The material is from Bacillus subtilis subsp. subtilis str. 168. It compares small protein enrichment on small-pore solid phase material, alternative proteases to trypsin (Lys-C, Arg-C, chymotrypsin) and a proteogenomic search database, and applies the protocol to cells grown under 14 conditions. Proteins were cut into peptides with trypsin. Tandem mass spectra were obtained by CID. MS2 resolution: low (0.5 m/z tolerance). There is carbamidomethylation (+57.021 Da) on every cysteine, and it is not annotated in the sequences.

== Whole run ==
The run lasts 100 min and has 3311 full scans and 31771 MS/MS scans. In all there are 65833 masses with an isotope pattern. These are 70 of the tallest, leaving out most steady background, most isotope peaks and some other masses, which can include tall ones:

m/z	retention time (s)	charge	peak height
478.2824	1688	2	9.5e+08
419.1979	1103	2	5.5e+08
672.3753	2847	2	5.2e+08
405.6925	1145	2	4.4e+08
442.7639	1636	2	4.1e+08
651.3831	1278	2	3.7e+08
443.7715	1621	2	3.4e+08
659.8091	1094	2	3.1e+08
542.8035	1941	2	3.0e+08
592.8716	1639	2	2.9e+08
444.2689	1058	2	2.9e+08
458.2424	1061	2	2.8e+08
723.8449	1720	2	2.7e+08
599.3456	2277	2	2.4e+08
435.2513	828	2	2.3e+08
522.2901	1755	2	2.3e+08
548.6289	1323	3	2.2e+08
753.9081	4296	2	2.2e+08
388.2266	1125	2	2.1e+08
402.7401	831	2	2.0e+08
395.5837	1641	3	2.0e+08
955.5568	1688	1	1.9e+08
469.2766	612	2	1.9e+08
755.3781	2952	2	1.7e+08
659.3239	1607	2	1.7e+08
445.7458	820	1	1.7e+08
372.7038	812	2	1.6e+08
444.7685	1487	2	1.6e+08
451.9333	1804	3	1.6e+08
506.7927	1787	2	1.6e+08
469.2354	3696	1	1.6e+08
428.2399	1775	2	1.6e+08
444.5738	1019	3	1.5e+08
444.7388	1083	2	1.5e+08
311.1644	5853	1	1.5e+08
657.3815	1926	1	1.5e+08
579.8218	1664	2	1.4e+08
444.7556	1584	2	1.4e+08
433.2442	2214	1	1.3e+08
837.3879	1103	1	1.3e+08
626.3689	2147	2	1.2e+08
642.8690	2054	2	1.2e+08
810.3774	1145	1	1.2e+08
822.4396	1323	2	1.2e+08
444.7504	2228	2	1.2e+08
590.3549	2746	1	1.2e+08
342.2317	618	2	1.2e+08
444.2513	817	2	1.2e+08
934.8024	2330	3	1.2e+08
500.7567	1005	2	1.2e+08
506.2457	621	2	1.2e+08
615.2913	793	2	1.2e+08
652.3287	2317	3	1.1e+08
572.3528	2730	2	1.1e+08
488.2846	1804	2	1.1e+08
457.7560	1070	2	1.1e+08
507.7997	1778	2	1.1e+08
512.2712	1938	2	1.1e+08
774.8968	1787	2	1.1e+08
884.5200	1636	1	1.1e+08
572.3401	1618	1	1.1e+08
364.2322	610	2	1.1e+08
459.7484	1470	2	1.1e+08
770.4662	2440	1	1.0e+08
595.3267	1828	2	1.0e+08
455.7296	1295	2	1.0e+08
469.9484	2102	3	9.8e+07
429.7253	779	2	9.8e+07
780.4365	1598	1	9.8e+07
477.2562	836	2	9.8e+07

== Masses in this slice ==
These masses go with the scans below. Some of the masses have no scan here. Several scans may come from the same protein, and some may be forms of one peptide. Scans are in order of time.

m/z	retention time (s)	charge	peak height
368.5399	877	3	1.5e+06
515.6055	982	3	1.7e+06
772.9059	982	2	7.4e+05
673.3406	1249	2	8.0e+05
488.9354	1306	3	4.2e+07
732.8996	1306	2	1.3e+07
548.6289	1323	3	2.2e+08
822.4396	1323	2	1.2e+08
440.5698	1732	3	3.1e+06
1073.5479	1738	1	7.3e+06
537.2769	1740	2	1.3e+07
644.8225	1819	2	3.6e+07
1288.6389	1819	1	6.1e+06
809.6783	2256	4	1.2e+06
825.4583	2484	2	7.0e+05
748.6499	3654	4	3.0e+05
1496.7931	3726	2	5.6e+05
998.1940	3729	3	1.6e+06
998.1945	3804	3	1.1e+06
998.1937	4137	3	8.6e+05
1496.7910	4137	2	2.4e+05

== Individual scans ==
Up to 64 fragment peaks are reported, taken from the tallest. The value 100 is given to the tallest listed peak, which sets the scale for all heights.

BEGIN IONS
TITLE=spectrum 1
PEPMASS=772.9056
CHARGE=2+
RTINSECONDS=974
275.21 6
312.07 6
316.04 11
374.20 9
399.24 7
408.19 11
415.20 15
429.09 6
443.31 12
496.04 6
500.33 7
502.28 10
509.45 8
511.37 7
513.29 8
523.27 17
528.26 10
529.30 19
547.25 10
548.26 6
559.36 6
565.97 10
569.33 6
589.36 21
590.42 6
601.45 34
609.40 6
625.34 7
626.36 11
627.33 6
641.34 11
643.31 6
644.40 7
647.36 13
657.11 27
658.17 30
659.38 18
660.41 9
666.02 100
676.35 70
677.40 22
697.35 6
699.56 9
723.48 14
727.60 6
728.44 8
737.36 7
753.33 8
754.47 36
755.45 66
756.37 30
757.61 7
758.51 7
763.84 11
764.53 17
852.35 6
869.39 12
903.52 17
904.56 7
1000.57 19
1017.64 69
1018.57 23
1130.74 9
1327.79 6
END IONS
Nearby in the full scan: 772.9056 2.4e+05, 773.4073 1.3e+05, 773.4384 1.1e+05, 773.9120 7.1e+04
Proposed sequence: VDEAINQVSSQRAK
Assignment confidence: 99%
Protein: Flagellin (hag, P02968)
Annotated peaks: a(3) = 316.04 | y(3) = 374.20 | b(4) = 415.20 | y(8)-H2O++ = 443.31 | a(5) = 500.33 | y(4) = 502.28 | y(9)++ = 509.45 | b(5) = 528.26 | y(10)++ = 565.97 | y(5) = 589.36 | y(5) 13C = 590.42 | y(11)++ = 601.45 | b(6)-NH3 = 625.34 | y(12)++ = 666.02 | y(6) = 676.35 | y(6) 13C = 677.40 | y(13)++ = 723.48 | b(7)-NH3 = 753.33 | y(7)-NH3 = 758.51 | prec-H2O++ = 763.84 | b(8)-NH3 = 852.35 | b(8) = 869.39 | y(8) = 903.52 | y(8) 13C = 904.56 | y(9)-NH3 = 1000.57 | y(9) = 1017.64 | y(9) 13C = 1018.57 | y(10) = 1130.74 | b(12) = 1327.79

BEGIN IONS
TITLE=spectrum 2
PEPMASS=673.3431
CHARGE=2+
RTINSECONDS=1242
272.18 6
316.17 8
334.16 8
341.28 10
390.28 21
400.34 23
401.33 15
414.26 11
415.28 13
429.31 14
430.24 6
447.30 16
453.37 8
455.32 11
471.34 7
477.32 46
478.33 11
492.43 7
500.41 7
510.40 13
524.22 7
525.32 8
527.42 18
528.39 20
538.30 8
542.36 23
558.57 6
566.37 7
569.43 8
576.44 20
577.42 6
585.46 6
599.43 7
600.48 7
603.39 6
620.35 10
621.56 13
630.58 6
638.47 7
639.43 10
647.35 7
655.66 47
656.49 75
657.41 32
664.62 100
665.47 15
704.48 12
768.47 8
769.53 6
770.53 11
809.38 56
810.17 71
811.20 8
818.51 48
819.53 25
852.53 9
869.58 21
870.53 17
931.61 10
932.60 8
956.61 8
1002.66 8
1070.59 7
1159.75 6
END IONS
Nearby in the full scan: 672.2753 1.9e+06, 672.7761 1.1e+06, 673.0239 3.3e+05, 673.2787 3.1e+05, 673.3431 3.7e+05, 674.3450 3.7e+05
Compared with scan 1, this peptide measures about 199.12 Da lighter. The peaks in common include scan 1's b(4), b(5) and b(8). Shifted by that mass: scan 1's y(5) to 390.28 (y(3) here), y(6) to 477.32 (y(4) here), y(8) to 704.48 (y(6) here), y(9) to 818.51 (y(7) here), y(10) to 931.61 (y(8) here).
Proposed sequence: VDEAINQVSSQR
Assignment confidence: 90%
Protein: Flagellin (hag, P02968)
Annotated peaks: a(3) = 316.17 | y(3) = 390.28 | b(4) = 415.28 | y(4) = 477.32 | y(4) 13C = 478.33 | a(5) = 500.41 | b(5)-H2O = 510.40 | b(5) = 528.39 | y(10)++ = 566.37 | y(5) = 576.44 | y(5) 13C = 577.42 | prec-H2O++ = 664.62 | y(6) = 704.48 | b(7) = 770.53 | y(7) = 818.51 | y(7) 13C = 819.53 | b(8)-NH3 = 852.53 | b(8) = 869.58 | y(8) = 931.61 | b(9) = 956.61 | y(9) = 1002.66

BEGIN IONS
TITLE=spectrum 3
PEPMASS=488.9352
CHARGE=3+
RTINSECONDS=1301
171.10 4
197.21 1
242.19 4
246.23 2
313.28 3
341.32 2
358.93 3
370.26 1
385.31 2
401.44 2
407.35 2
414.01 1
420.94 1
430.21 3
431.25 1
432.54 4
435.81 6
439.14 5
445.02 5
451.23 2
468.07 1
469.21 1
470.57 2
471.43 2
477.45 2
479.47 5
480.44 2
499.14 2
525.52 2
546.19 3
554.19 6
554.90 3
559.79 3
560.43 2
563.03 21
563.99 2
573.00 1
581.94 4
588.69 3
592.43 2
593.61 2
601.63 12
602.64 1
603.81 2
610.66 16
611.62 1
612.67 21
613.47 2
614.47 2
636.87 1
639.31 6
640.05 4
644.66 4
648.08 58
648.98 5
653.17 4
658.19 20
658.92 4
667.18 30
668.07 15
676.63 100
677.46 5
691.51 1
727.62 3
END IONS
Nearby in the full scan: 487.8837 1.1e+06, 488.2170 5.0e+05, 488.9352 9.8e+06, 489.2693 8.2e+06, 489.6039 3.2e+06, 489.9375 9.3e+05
Proposed sequence: LGAVQNRLEHTIN
Assignment confidence: 99%
Protein: Flagellin (hag, P02968) (or a close relative)
Annotated peaks: b(2) = 171.10 | b(3) = 242.19 | b(4) = 341.32 | b(10)++ = 559.79 | y(9)++ = 563.03 | b(11)-H2O++ = 601.63 | b(11)++ = 610.66 | y(10)++ = 612.67 | y(11)++ = 648.08 | b(12)++ = 667.18 | y(12)++ = 676.63

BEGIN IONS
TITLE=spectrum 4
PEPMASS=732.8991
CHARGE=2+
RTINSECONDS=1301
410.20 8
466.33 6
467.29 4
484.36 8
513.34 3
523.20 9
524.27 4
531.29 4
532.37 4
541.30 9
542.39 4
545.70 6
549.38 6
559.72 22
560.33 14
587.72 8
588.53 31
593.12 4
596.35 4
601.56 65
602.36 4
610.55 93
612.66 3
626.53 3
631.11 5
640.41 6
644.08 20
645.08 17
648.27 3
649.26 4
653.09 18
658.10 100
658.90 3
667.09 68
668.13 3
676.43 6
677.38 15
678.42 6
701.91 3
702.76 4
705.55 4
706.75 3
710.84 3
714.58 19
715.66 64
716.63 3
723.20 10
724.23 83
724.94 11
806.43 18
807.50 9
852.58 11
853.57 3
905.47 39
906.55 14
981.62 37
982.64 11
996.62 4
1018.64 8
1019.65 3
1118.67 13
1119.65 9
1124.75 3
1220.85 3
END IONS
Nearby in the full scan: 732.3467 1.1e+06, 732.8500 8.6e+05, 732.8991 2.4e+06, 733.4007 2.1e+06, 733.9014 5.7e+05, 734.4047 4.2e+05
The same neutral mass as scan 3, in a different charge state and at about the same time. Shared peaks include scan 3's b(11)++, b(12)++ and y(12)++.
Proposed sequence: LGAVQNRLEHTIN
Assignment confidence: 99%
Protein: Flagellin (hag, P02968) (or a close relative)
Annotated peaks: y(4)-H2O = 466.33 | y(4) = 484.36 | y(5)-NH3 = 596.35 | b(11)++ = 610.55 | b(12)++ = 667.09 | y(12)++ = 676.43 | prec-H2O++ = 724.23 | b(8) = 852.58 | b(8) 13C = 853.57 | b(9) = 981.62 | b(9) 13C = 982.64 | y(8) = 996.62 | b(10) = 1118.67 | b(10) 13C = 1119.65 | y(9) = 1124.75

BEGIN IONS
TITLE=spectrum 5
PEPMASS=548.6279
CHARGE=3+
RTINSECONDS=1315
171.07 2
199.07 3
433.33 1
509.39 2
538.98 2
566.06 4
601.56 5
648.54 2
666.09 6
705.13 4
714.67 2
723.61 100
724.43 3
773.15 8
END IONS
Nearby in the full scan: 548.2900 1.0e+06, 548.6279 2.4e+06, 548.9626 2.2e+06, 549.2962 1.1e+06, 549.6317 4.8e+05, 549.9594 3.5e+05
Against scan 1, the neutral mass is about 99.07 Da heavier. Shared peaks include scan 1's y(10)++, y(11)++, y(12)++ and y(13)++.
Proposed sequence: VVDEAINQVSSQRAK
Assignment confidence: 90%
Protein: Flagellin (hag, P02968)
Annotated peaks: a(2) = 171.07 | b(2) = 199.07 | y(10)++ = 566.06 | y(11)++ = 601.56 | y(12)++ = 666.09 | y(13)++ = 723.61 | y(14)++ = 773.15

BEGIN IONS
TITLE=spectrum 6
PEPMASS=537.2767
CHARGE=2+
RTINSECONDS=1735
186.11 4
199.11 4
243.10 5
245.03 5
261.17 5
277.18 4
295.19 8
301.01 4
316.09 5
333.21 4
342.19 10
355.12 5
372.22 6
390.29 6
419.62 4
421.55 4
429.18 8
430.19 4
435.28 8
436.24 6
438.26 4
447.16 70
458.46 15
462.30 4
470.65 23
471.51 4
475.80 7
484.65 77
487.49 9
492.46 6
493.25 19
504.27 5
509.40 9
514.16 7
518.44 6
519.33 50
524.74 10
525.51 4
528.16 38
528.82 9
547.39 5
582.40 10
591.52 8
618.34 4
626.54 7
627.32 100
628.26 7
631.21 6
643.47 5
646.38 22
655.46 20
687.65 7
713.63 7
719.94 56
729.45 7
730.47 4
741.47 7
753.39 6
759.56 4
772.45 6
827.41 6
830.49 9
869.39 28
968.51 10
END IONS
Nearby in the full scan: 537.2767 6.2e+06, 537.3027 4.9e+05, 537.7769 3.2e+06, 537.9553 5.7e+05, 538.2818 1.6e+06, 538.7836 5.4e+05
Proposed sequence: VVDEAINQVS
Assignment confidence: 99%
Protein: Flagellin (hag, P02968)
Annotated peaks: b(2) = 199.11 | y(3)-NH3 = 316.09 | y(3) = 333.21 | y(4)-H2O = 429.18 | y(4) = 447.16 | b(5) = 514.16 | prec-H2O++ = 528.16 | b(6) = 627.32 | b(6) 13C = 628.26 | y(6) = 631.21 | b(7) = 741.47 | b(8) = 869.39 | b(9) = 968.51

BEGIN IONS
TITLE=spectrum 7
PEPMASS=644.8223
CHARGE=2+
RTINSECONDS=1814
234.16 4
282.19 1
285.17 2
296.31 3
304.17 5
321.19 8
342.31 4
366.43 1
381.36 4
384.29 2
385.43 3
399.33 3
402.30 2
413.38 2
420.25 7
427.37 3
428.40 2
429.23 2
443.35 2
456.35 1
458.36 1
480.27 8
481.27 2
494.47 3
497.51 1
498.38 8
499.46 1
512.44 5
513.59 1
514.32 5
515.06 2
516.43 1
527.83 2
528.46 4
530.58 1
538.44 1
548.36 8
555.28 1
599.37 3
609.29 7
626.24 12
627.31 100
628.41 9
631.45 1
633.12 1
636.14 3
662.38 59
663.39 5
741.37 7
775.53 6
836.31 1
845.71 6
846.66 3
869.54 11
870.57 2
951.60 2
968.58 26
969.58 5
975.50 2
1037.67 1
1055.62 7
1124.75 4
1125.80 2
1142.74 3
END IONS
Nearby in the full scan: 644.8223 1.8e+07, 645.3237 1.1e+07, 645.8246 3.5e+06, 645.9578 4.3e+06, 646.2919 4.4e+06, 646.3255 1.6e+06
Compared with scan 6, this peptide measures about 215.09 Da heavier. Shared peaks include that scan's b(5), b(6), b(7), b(8) and b(9). Moved by the same mass: scan 6's y(3) to 548.36 (y(5) here), y(4) to 662.38 (y(6) here).
Proposed sequence: VVDEAINQVSSQ
Assignment confidence: 99%
Protein: Flagellin (hag, P02968)
Annotated peaks: y(2) = 234.16 | b(3)-H2O = 296.31 | y(3)-NH3 = 304.17 | y(3) = 321.19 | y(4)-H2O = 402.30 | y(4) = 420.25 | b(4) = 443.35 | b(5) = 514.32 | y(5) = 548.36 | a(6) = 599.37 | b(6) = 627.31 | b(6) 13C = 628.41 | y(6) = 662.38 | y(6) 13C = 663.39 | b(7) = 741.37 | y(7) = 775.53 | b(8) = 869.54 | b(8) 13C = 870.57 | b(9) = 968.58 | b(9) 13C = 969.58 | y(9) = 975.50 | b(10) = 1055.62 | b(11)-H2O = 1124.75 | b(11)-H2O 13C = 1125.80 | b(11) = 1142.74

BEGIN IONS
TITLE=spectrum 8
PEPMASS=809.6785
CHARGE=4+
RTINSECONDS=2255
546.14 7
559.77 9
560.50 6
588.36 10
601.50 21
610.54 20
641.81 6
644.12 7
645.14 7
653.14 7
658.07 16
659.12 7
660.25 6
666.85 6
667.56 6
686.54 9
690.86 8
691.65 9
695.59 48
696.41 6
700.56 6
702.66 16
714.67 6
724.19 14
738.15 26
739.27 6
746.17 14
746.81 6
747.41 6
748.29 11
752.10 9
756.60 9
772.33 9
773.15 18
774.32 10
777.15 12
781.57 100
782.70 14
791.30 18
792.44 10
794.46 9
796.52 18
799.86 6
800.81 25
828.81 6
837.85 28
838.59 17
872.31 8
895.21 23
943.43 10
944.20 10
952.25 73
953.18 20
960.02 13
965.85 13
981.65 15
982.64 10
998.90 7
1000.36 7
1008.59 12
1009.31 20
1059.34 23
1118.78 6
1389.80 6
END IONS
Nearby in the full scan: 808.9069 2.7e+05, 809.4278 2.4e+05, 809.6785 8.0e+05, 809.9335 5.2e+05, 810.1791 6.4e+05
Proposed sequence: LGAVQNRLEHTINNLSASGENLTAAESRIR with an M+1 precursor
Assignment confidence: 80%
Protein: Flagellin (hag, P02968), if the peptide is right
Annotated peaks: b(10)++ = 559.77 | b(11)++ = 610.54 | b(20)+++ or y(13)++ = 702.66 | b(13)++ = 724.19 | y(14)++ = 738.15 | y(15)++ = 781.57 | y(16)++ or b(15)++ = 837.85 | y(17)++ = 895.21 | y(18)++ = 952.25 | b(18)++ = 960.02 | b(9) = 981.65 | b(9) 13C = 982.64 | y(19)++ = 1008.59 | y(20)++ = 1059.34

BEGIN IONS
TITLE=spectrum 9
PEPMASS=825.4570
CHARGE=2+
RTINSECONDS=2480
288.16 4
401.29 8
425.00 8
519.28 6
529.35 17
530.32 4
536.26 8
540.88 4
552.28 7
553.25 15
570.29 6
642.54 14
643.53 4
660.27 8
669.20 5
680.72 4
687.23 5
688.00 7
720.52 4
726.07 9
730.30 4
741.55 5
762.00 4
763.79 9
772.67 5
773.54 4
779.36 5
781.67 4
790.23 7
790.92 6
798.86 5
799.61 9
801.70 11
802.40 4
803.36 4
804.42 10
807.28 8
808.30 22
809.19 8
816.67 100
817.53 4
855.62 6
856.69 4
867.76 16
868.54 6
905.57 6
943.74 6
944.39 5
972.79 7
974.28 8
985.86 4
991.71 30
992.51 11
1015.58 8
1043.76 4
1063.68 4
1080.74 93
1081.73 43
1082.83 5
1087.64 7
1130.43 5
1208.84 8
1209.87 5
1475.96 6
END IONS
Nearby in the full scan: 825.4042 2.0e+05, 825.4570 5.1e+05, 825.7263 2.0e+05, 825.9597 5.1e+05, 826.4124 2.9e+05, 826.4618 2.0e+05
Proposed sequence: QANQQPQNVLQLLR
Assignment confidence: 99%
Protein: Flagellin (hag, P02968) (or a close relative)
Annotated peaks: y(2) = 288.16 | y(3) = 401.29 | y(4) = 529.35 | y(4) 13C = 530.32 | y(9)++ = 540.88 | b(5)-H2O = 552.28 | b(5)-NH3 = 553.25 | b(5) = 570.29 | y(5) = 642.54 | y(5) 13C = 643.53 | y(11)++ = 669.20 | y(12)++ = 726.07 | y(6) = 741.55 | prec-H2O++ = 816.67 | y(7) = 855.62 | y(7) 13C = 856.69 | y(9)-NH3 = 1063.68 | y(9) = 1080.74 | y(9) 13C = 1081.73 | y(10) = 1208.84 | y(10) 13C = 1209.87 | b(13) = 1475.96

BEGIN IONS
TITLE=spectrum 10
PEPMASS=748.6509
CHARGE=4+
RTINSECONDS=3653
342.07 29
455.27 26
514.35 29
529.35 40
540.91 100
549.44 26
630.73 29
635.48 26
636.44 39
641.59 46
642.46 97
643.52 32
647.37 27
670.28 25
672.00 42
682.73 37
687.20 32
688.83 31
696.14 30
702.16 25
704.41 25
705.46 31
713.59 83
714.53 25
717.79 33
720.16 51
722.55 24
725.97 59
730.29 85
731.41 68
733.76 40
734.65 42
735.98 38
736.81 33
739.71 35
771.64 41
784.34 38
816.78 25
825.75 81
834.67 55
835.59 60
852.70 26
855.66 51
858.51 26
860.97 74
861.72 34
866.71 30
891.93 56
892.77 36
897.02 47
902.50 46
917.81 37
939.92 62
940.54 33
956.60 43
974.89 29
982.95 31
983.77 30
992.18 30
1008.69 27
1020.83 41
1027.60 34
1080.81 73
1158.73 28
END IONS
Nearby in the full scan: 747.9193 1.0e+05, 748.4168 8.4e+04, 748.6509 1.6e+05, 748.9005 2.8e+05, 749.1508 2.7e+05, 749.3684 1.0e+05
Relative to scan 9, the neutral mass is about 1341.68 Da heavier. Recurring here: scan 9's y(4), y(5), y(7) and y(9).
Proposed sequence: NNILSQASQAMLAQANQQPQNVLQLLR
Assignment confidence: 99%
Protein: Flagellin (hag, P02968)
Annotated peaks: b(3) = 342.07 | b(4) = 455.27 | a(5) or b(10)++ = 514.35 | y(4) = 529.35 | y(5) = 642.46 | y(5) 13C = 643.52 | b(6) = 670.28 | b(13)++ = 672.00 | b(14)++ = 735.98 | b(15)++ = 771.64 | y(14)++ = 825.75 | y(7) = 855.66 | y(15)++ = 860.97 | y(16)++ = 917.81 | b(9) or b(18)++ = 956.60 | b(10) = 1027.60 | y(9) = 1080.81 | b(11) = 1158.73

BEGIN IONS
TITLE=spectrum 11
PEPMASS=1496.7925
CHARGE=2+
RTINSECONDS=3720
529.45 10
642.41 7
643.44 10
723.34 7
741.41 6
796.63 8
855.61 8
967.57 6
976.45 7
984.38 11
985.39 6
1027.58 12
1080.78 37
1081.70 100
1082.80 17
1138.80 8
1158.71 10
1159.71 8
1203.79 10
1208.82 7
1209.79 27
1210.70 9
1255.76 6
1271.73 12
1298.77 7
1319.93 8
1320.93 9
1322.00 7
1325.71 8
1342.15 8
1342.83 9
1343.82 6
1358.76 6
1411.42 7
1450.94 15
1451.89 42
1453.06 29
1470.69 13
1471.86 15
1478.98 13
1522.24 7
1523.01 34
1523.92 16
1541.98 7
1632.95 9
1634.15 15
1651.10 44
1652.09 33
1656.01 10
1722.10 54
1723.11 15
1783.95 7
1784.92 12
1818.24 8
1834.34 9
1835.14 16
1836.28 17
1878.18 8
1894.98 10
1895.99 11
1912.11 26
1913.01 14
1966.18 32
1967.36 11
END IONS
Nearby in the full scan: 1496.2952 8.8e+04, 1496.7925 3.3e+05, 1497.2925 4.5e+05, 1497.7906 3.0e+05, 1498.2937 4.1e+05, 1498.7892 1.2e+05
Compared with scan 10, the neutral mass is about 1.00 Da heavier. Recurring here: scan 10's b(10), b(11), y(4), y(7) and y(9).
Proposed sequence: NNILSQASQAMLAQANQQ(deam)PQNVLQLLR
Assignment confidence: 50%
Close rivals: NNILSQASQAMLAQANQ(deam)QPQNVLQLLR (confidence 15%); NNILSQASQAMLAQANQQPQ(deam)NVLQLLR (confidence 15%); NNILSQASQAMLAQANQQPQN(deam)VLQLLR (confidence 5%)
Localization is not certain.
Protein: Flagellin (hag, P02968)
Annotated peaks for the leading candidate: y(4) = 529.45 | b(7)-H2O = 723.34 | b(7) = 741.41 | y(7) = 855.61 | b(10) = 1027.58 | y(9) = 1080.78 | b(11) = 1158.71 | b(11) 13C = 1159.71 | y(10) = 1209.79 | y(10) 13C = 1210.70 | b(12) = 1271.73 | y(11)-H2O = 1319.93 | b(13)-NH3 = 1325.71 | b(13) = 1342.83 | b(13) 13C = 1343.82 | y(12) = 1451.89 | y(12) 13C = 1453.06 | b(14) = 1470.69 | y(13) = 1523.01 | y(13) 13C = 1523.92 | b(15) = 1541.98 | y(14)-H2O = 1632.95 | y(14) = 1651.10 | y(14) 13C = 1652.09 | b(16) = 1656.01 | y(15) = 1722.10 | y(15) 13C = 1723.11 | b(17) = 1783.95 | y(16) = 1835.14 | y(16) 13C = 1836.28 | b(18)-H2O = 1894.98 | y(17) = 1966.18 | y(17) 13C = 1967.36

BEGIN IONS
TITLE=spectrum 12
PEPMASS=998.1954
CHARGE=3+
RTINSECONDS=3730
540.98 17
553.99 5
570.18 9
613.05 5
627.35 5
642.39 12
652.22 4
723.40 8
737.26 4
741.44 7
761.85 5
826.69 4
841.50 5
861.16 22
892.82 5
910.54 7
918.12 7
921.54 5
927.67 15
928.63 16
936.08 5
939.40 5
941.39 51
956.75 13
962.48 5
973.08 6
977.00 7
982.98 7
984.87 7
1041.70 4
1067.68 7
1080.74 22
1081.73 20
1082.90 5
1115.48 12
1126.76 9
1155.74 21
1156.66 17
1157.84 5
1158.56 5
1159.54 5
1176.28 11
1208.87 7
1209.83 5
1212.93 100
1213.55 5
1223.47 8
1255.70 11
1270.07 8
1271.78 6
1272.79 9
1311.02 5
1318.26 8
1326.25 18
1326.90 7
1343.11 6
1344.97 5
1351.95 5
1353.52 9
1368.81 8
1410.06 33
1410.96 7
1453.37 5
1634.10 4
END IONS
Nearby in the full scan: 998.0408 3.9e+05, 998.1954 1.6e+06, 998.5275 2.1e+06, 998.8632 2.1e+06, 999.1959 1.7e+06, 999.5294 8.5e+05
Proposed sequence: NNILSQASQ(deam)AMLAQANQQPQNVLQLLR
Assignment confidence: 30%
Close rivals: NNILSQASQAMLAQANQ(deam)QPQNVLQLLR (confidence 10%); NNILSQASQAMLAQAN(deam)QQPQNVLQLLR (confidence 10%); NNILSQ(deam)ASQAMLAQANQQPQNVLQLLR (confidence 10%)
Localization is not certain.
Protein: Flagellin (hag, P02968), if the peptide is right
Annotated peaks for the leading candidate: y(9)++ = 540.98 | y(5) = 642.39 | y(15)++ = 861.16 | y(9) = 1080.74 | y(20)++ or b(21)++ = 1126.76 | b(22)++ = 1176.28 | y(10) = 1208.87 | y(10) 13C = 1209.83 | b(12)-NH3 = 1255.70 | b(12) = 1272.79 | y(24)++ = 1326.25 | b(25)++ = 1353.52 | b(26)++ = 1410.06

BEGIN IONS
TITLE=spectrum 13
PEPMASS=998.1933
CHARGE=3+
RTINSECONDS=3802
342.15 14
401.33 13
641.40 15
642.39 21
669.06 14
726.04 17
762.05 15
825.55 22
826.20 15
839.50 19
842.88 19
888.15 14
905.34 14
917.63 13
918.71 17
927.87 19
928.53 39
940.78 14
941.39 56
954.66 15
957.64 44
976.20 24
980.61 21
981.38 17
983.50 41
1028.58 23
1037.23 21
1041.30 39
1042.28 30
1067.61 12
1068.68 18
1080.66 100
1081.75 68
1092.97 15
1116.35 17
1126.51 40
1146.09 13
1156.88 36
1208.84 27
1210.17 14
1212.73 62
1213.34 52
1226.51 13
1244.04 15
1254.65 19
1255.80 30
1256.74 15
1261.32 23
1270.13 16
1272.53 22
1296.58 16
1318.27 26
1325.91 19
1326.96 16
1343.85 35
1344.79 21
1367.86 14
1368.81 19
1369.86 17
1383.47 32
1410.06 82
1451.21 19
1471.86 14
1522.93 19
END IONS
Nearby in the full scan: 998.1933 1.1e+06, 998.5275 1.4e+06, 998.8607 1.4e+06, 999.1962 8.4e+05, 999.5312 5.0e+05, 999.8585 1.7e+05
Relative to scan 10, the neutral mass is about 0.98 Da heavier. Shared peaks include that scan's b(3), y(5), y(9), y(14)++ and y(16)++.
Proposed sequence: NNILSQASQ(deam)AMLAQANQQPQNVLQLLR
Assignment confidence: 60%
Close rivals: NNILSQ(deam)ASQAMLAQANQQPQNVLQLLR (confidence 20%); N(deam)NILSQASQAMLAQANQQPQNVLQLLR (confidence 10%); NN(deam)ILSQASQAMLAQANQQPQNVLQLLR (confidence 5%)
Localization is not certain.
Protein: Flagellin (hag, P02968)
Annotated peaks for the leading candidate: b(3) = 342.15 | y(3) = 401.33 | y(5) = 642.39 | y(11)++ = 669.06 | y(12)++ = 726.04 | y(14)++ = 825.55 | y(16)++ = 917.63 | y(8) = 983.50 | b(10) = 1028.58 | y(9) = 1080.66 | y(9) 13C = 1081.75 | b(21)++ or y(20)++ = 1126.51 | y(10) = 1208.84 | y(22)++ = 1226.51 | b(12)-H2O = 1254.65 | y(23)++ = 1270.13 | b(12) = 1272.53 | b(24)++ = 1296.58 | b(13) = 1343.85 | b(13) 13C = 1344.79 | b(26)++ = 1410.06 | b(14) = 1471.86

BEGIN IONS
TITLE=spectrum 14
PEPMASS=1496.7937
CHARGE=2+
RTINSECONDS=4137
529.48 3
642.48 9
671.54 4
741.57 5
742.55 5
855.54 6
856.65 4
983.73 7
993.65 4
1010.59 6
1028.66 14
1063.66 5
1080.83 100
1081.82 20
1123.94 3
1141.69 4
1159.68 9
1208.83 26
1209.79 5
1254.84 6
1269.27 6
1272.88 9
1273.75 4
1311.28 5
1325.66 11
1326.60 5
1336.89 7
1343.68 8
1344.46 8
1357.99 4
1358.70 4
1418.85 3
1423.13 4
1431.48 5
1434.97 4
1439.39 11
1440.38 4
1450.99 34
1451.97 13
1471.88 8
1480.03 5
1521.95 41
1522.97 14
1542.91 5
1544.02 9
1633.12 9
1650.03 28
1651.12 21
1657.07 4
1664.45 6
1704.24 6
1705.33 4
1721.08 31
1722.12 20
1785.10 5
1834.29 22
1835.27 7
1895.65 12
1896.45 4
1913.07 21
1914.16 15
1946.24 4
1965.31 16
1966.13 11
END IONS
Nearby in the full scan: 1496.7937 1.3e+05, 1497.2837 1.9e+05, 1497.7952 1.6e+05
Compared with scan 10, the neutral mass is about 1.00 Da heavier. The peaks in common include that scan's y(4), y(5), y(7) and y(9).
Proposed sequence: N(deam)NILSQASQAMLAQANQQPQNVLQLLR
Assignment confidence: 85%
Close rivals: NN(deam)ILSQASQAMLAQANQQPQNVLQLLR (confidence 10%)
Localization is not certain.
Protein: Flagellin (hag, P02968)
Annotated peaks for the leading candidate: y(4) = 529.48 | y(5) = 642.48 | b(6) = 671.54 | y(6) = 741.57 | b(7) = 742.55 | y(7) = 855.54 | y(7) 13C = 856.65 | y(8) = 983.73 | b(10)-H2O = 1010.59 | b(10) = 1028.66 | y(9) = 1080.83 | y(9) 13C = 1081.82 | b(11)-H2O = 1141.69 | b(11) = 1159.68 | y(10) = 1208.83 | y(10) 13C = 1209.79 | b(12)-H2O = 1254.84 | y(23)++ = 1269.27 | b(12) = 1272.88 | b(12) 13C = 1273.75 | b(13)-H2O or y(24)++ = 1325.66 | y(11) = 1336.89 | b(13) = 1343.68 | y(26)++ = 1439.39 | y(12) = 1450.99 | y(12) 13C = 1451.97 | b(14) = 1471.88 | y(13) = 1521.95 | y(13) 13C = 1522.97 | b(15) = 1542.91 | y(14)-NH3 = 1633.12 | y(14) = 1650.03 | y(14) 13C = 1651.12 | b(16) = 1657.07 | y(15) = 1721.08 | y(15) 13C = 1722.12 | b(17) = 1785.10 | y(16) = 1834.29 | y(16) 13C = 1835.27 | b(18) = 1913.07 | b(18) 13C = 1914.16 | y(17) = 1965.31 | y(17) 13C = 1966.13

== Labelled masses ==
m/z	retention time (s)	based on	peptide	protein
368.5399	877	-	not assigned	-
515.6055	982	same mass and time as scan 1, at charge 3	VDEAINQVSSQRAK	hag
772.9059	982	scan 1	VDEAINQVSSQRAK	hag
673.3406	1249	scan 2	VDEAINQVSSQR	hag
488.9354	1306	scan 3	LGAVQNRLEHTIN	hag (or a close relative)
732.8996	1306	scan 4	LGAVQNRLEHTIN	hag (or a close relative)
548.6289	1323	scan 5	VVDEAINQVSSQRAK	hag
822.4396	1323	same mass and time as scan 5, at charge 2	VVDEAINQVSSQRAK	hag
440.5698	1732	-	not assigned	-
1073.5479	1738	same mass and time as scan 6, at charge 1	VVDEAINQVS	hag
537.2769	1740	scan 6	VVDEAINQVS	hag
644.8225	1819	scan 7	VVDEAINQVSSQ	hag
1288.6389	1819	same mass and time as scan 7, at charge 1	VVDEAINQVSSQ	hag
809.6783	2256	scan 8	LGAVQNRLEHTINNLSASGENLTAAESRIR with an M+1 precursor (uncertain)	hag, if the peptide is right
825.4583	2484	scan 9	QANQQPQNVLQLLR	hag (or a close relative)
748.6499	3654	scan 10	NNILSQASQAMLAQANQQPQNVLQLLR	hag
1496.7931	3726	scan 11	NNILSQASQAMLAQANQQ(deam)PQNVLQLLR (site uncertain)	hag
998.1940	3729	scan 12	NNILSQASQ(deam)AMLAQANQQPQNVLQLLR (only a guess)	hag, if the peptide is right
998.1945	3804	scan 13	NNILSQASQ(deam)AMLAQANQQPQNVLQLLR (site uncertain)	hag
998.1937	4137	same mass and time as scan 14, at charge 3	N(deam)NILSQASQAMLAQANQQPQNVLQLLR (site uncertain)	hag
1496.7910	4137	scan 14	N(deam)NILSQASQAMLAQANQQPQNVLQLLR (site uncertain)	hag

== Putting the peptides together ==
- Scans 1, 2, 3, 4, 5, 6, 7, 9, 10, 11, 13 and 14: 8 peptides of Flagellin (hag, P02968). These scans cover residues 220-247 and 278-304 of its 304 residues. 2 of the peptides could also come from a close relative. Scans 8 and 12 may belong here too.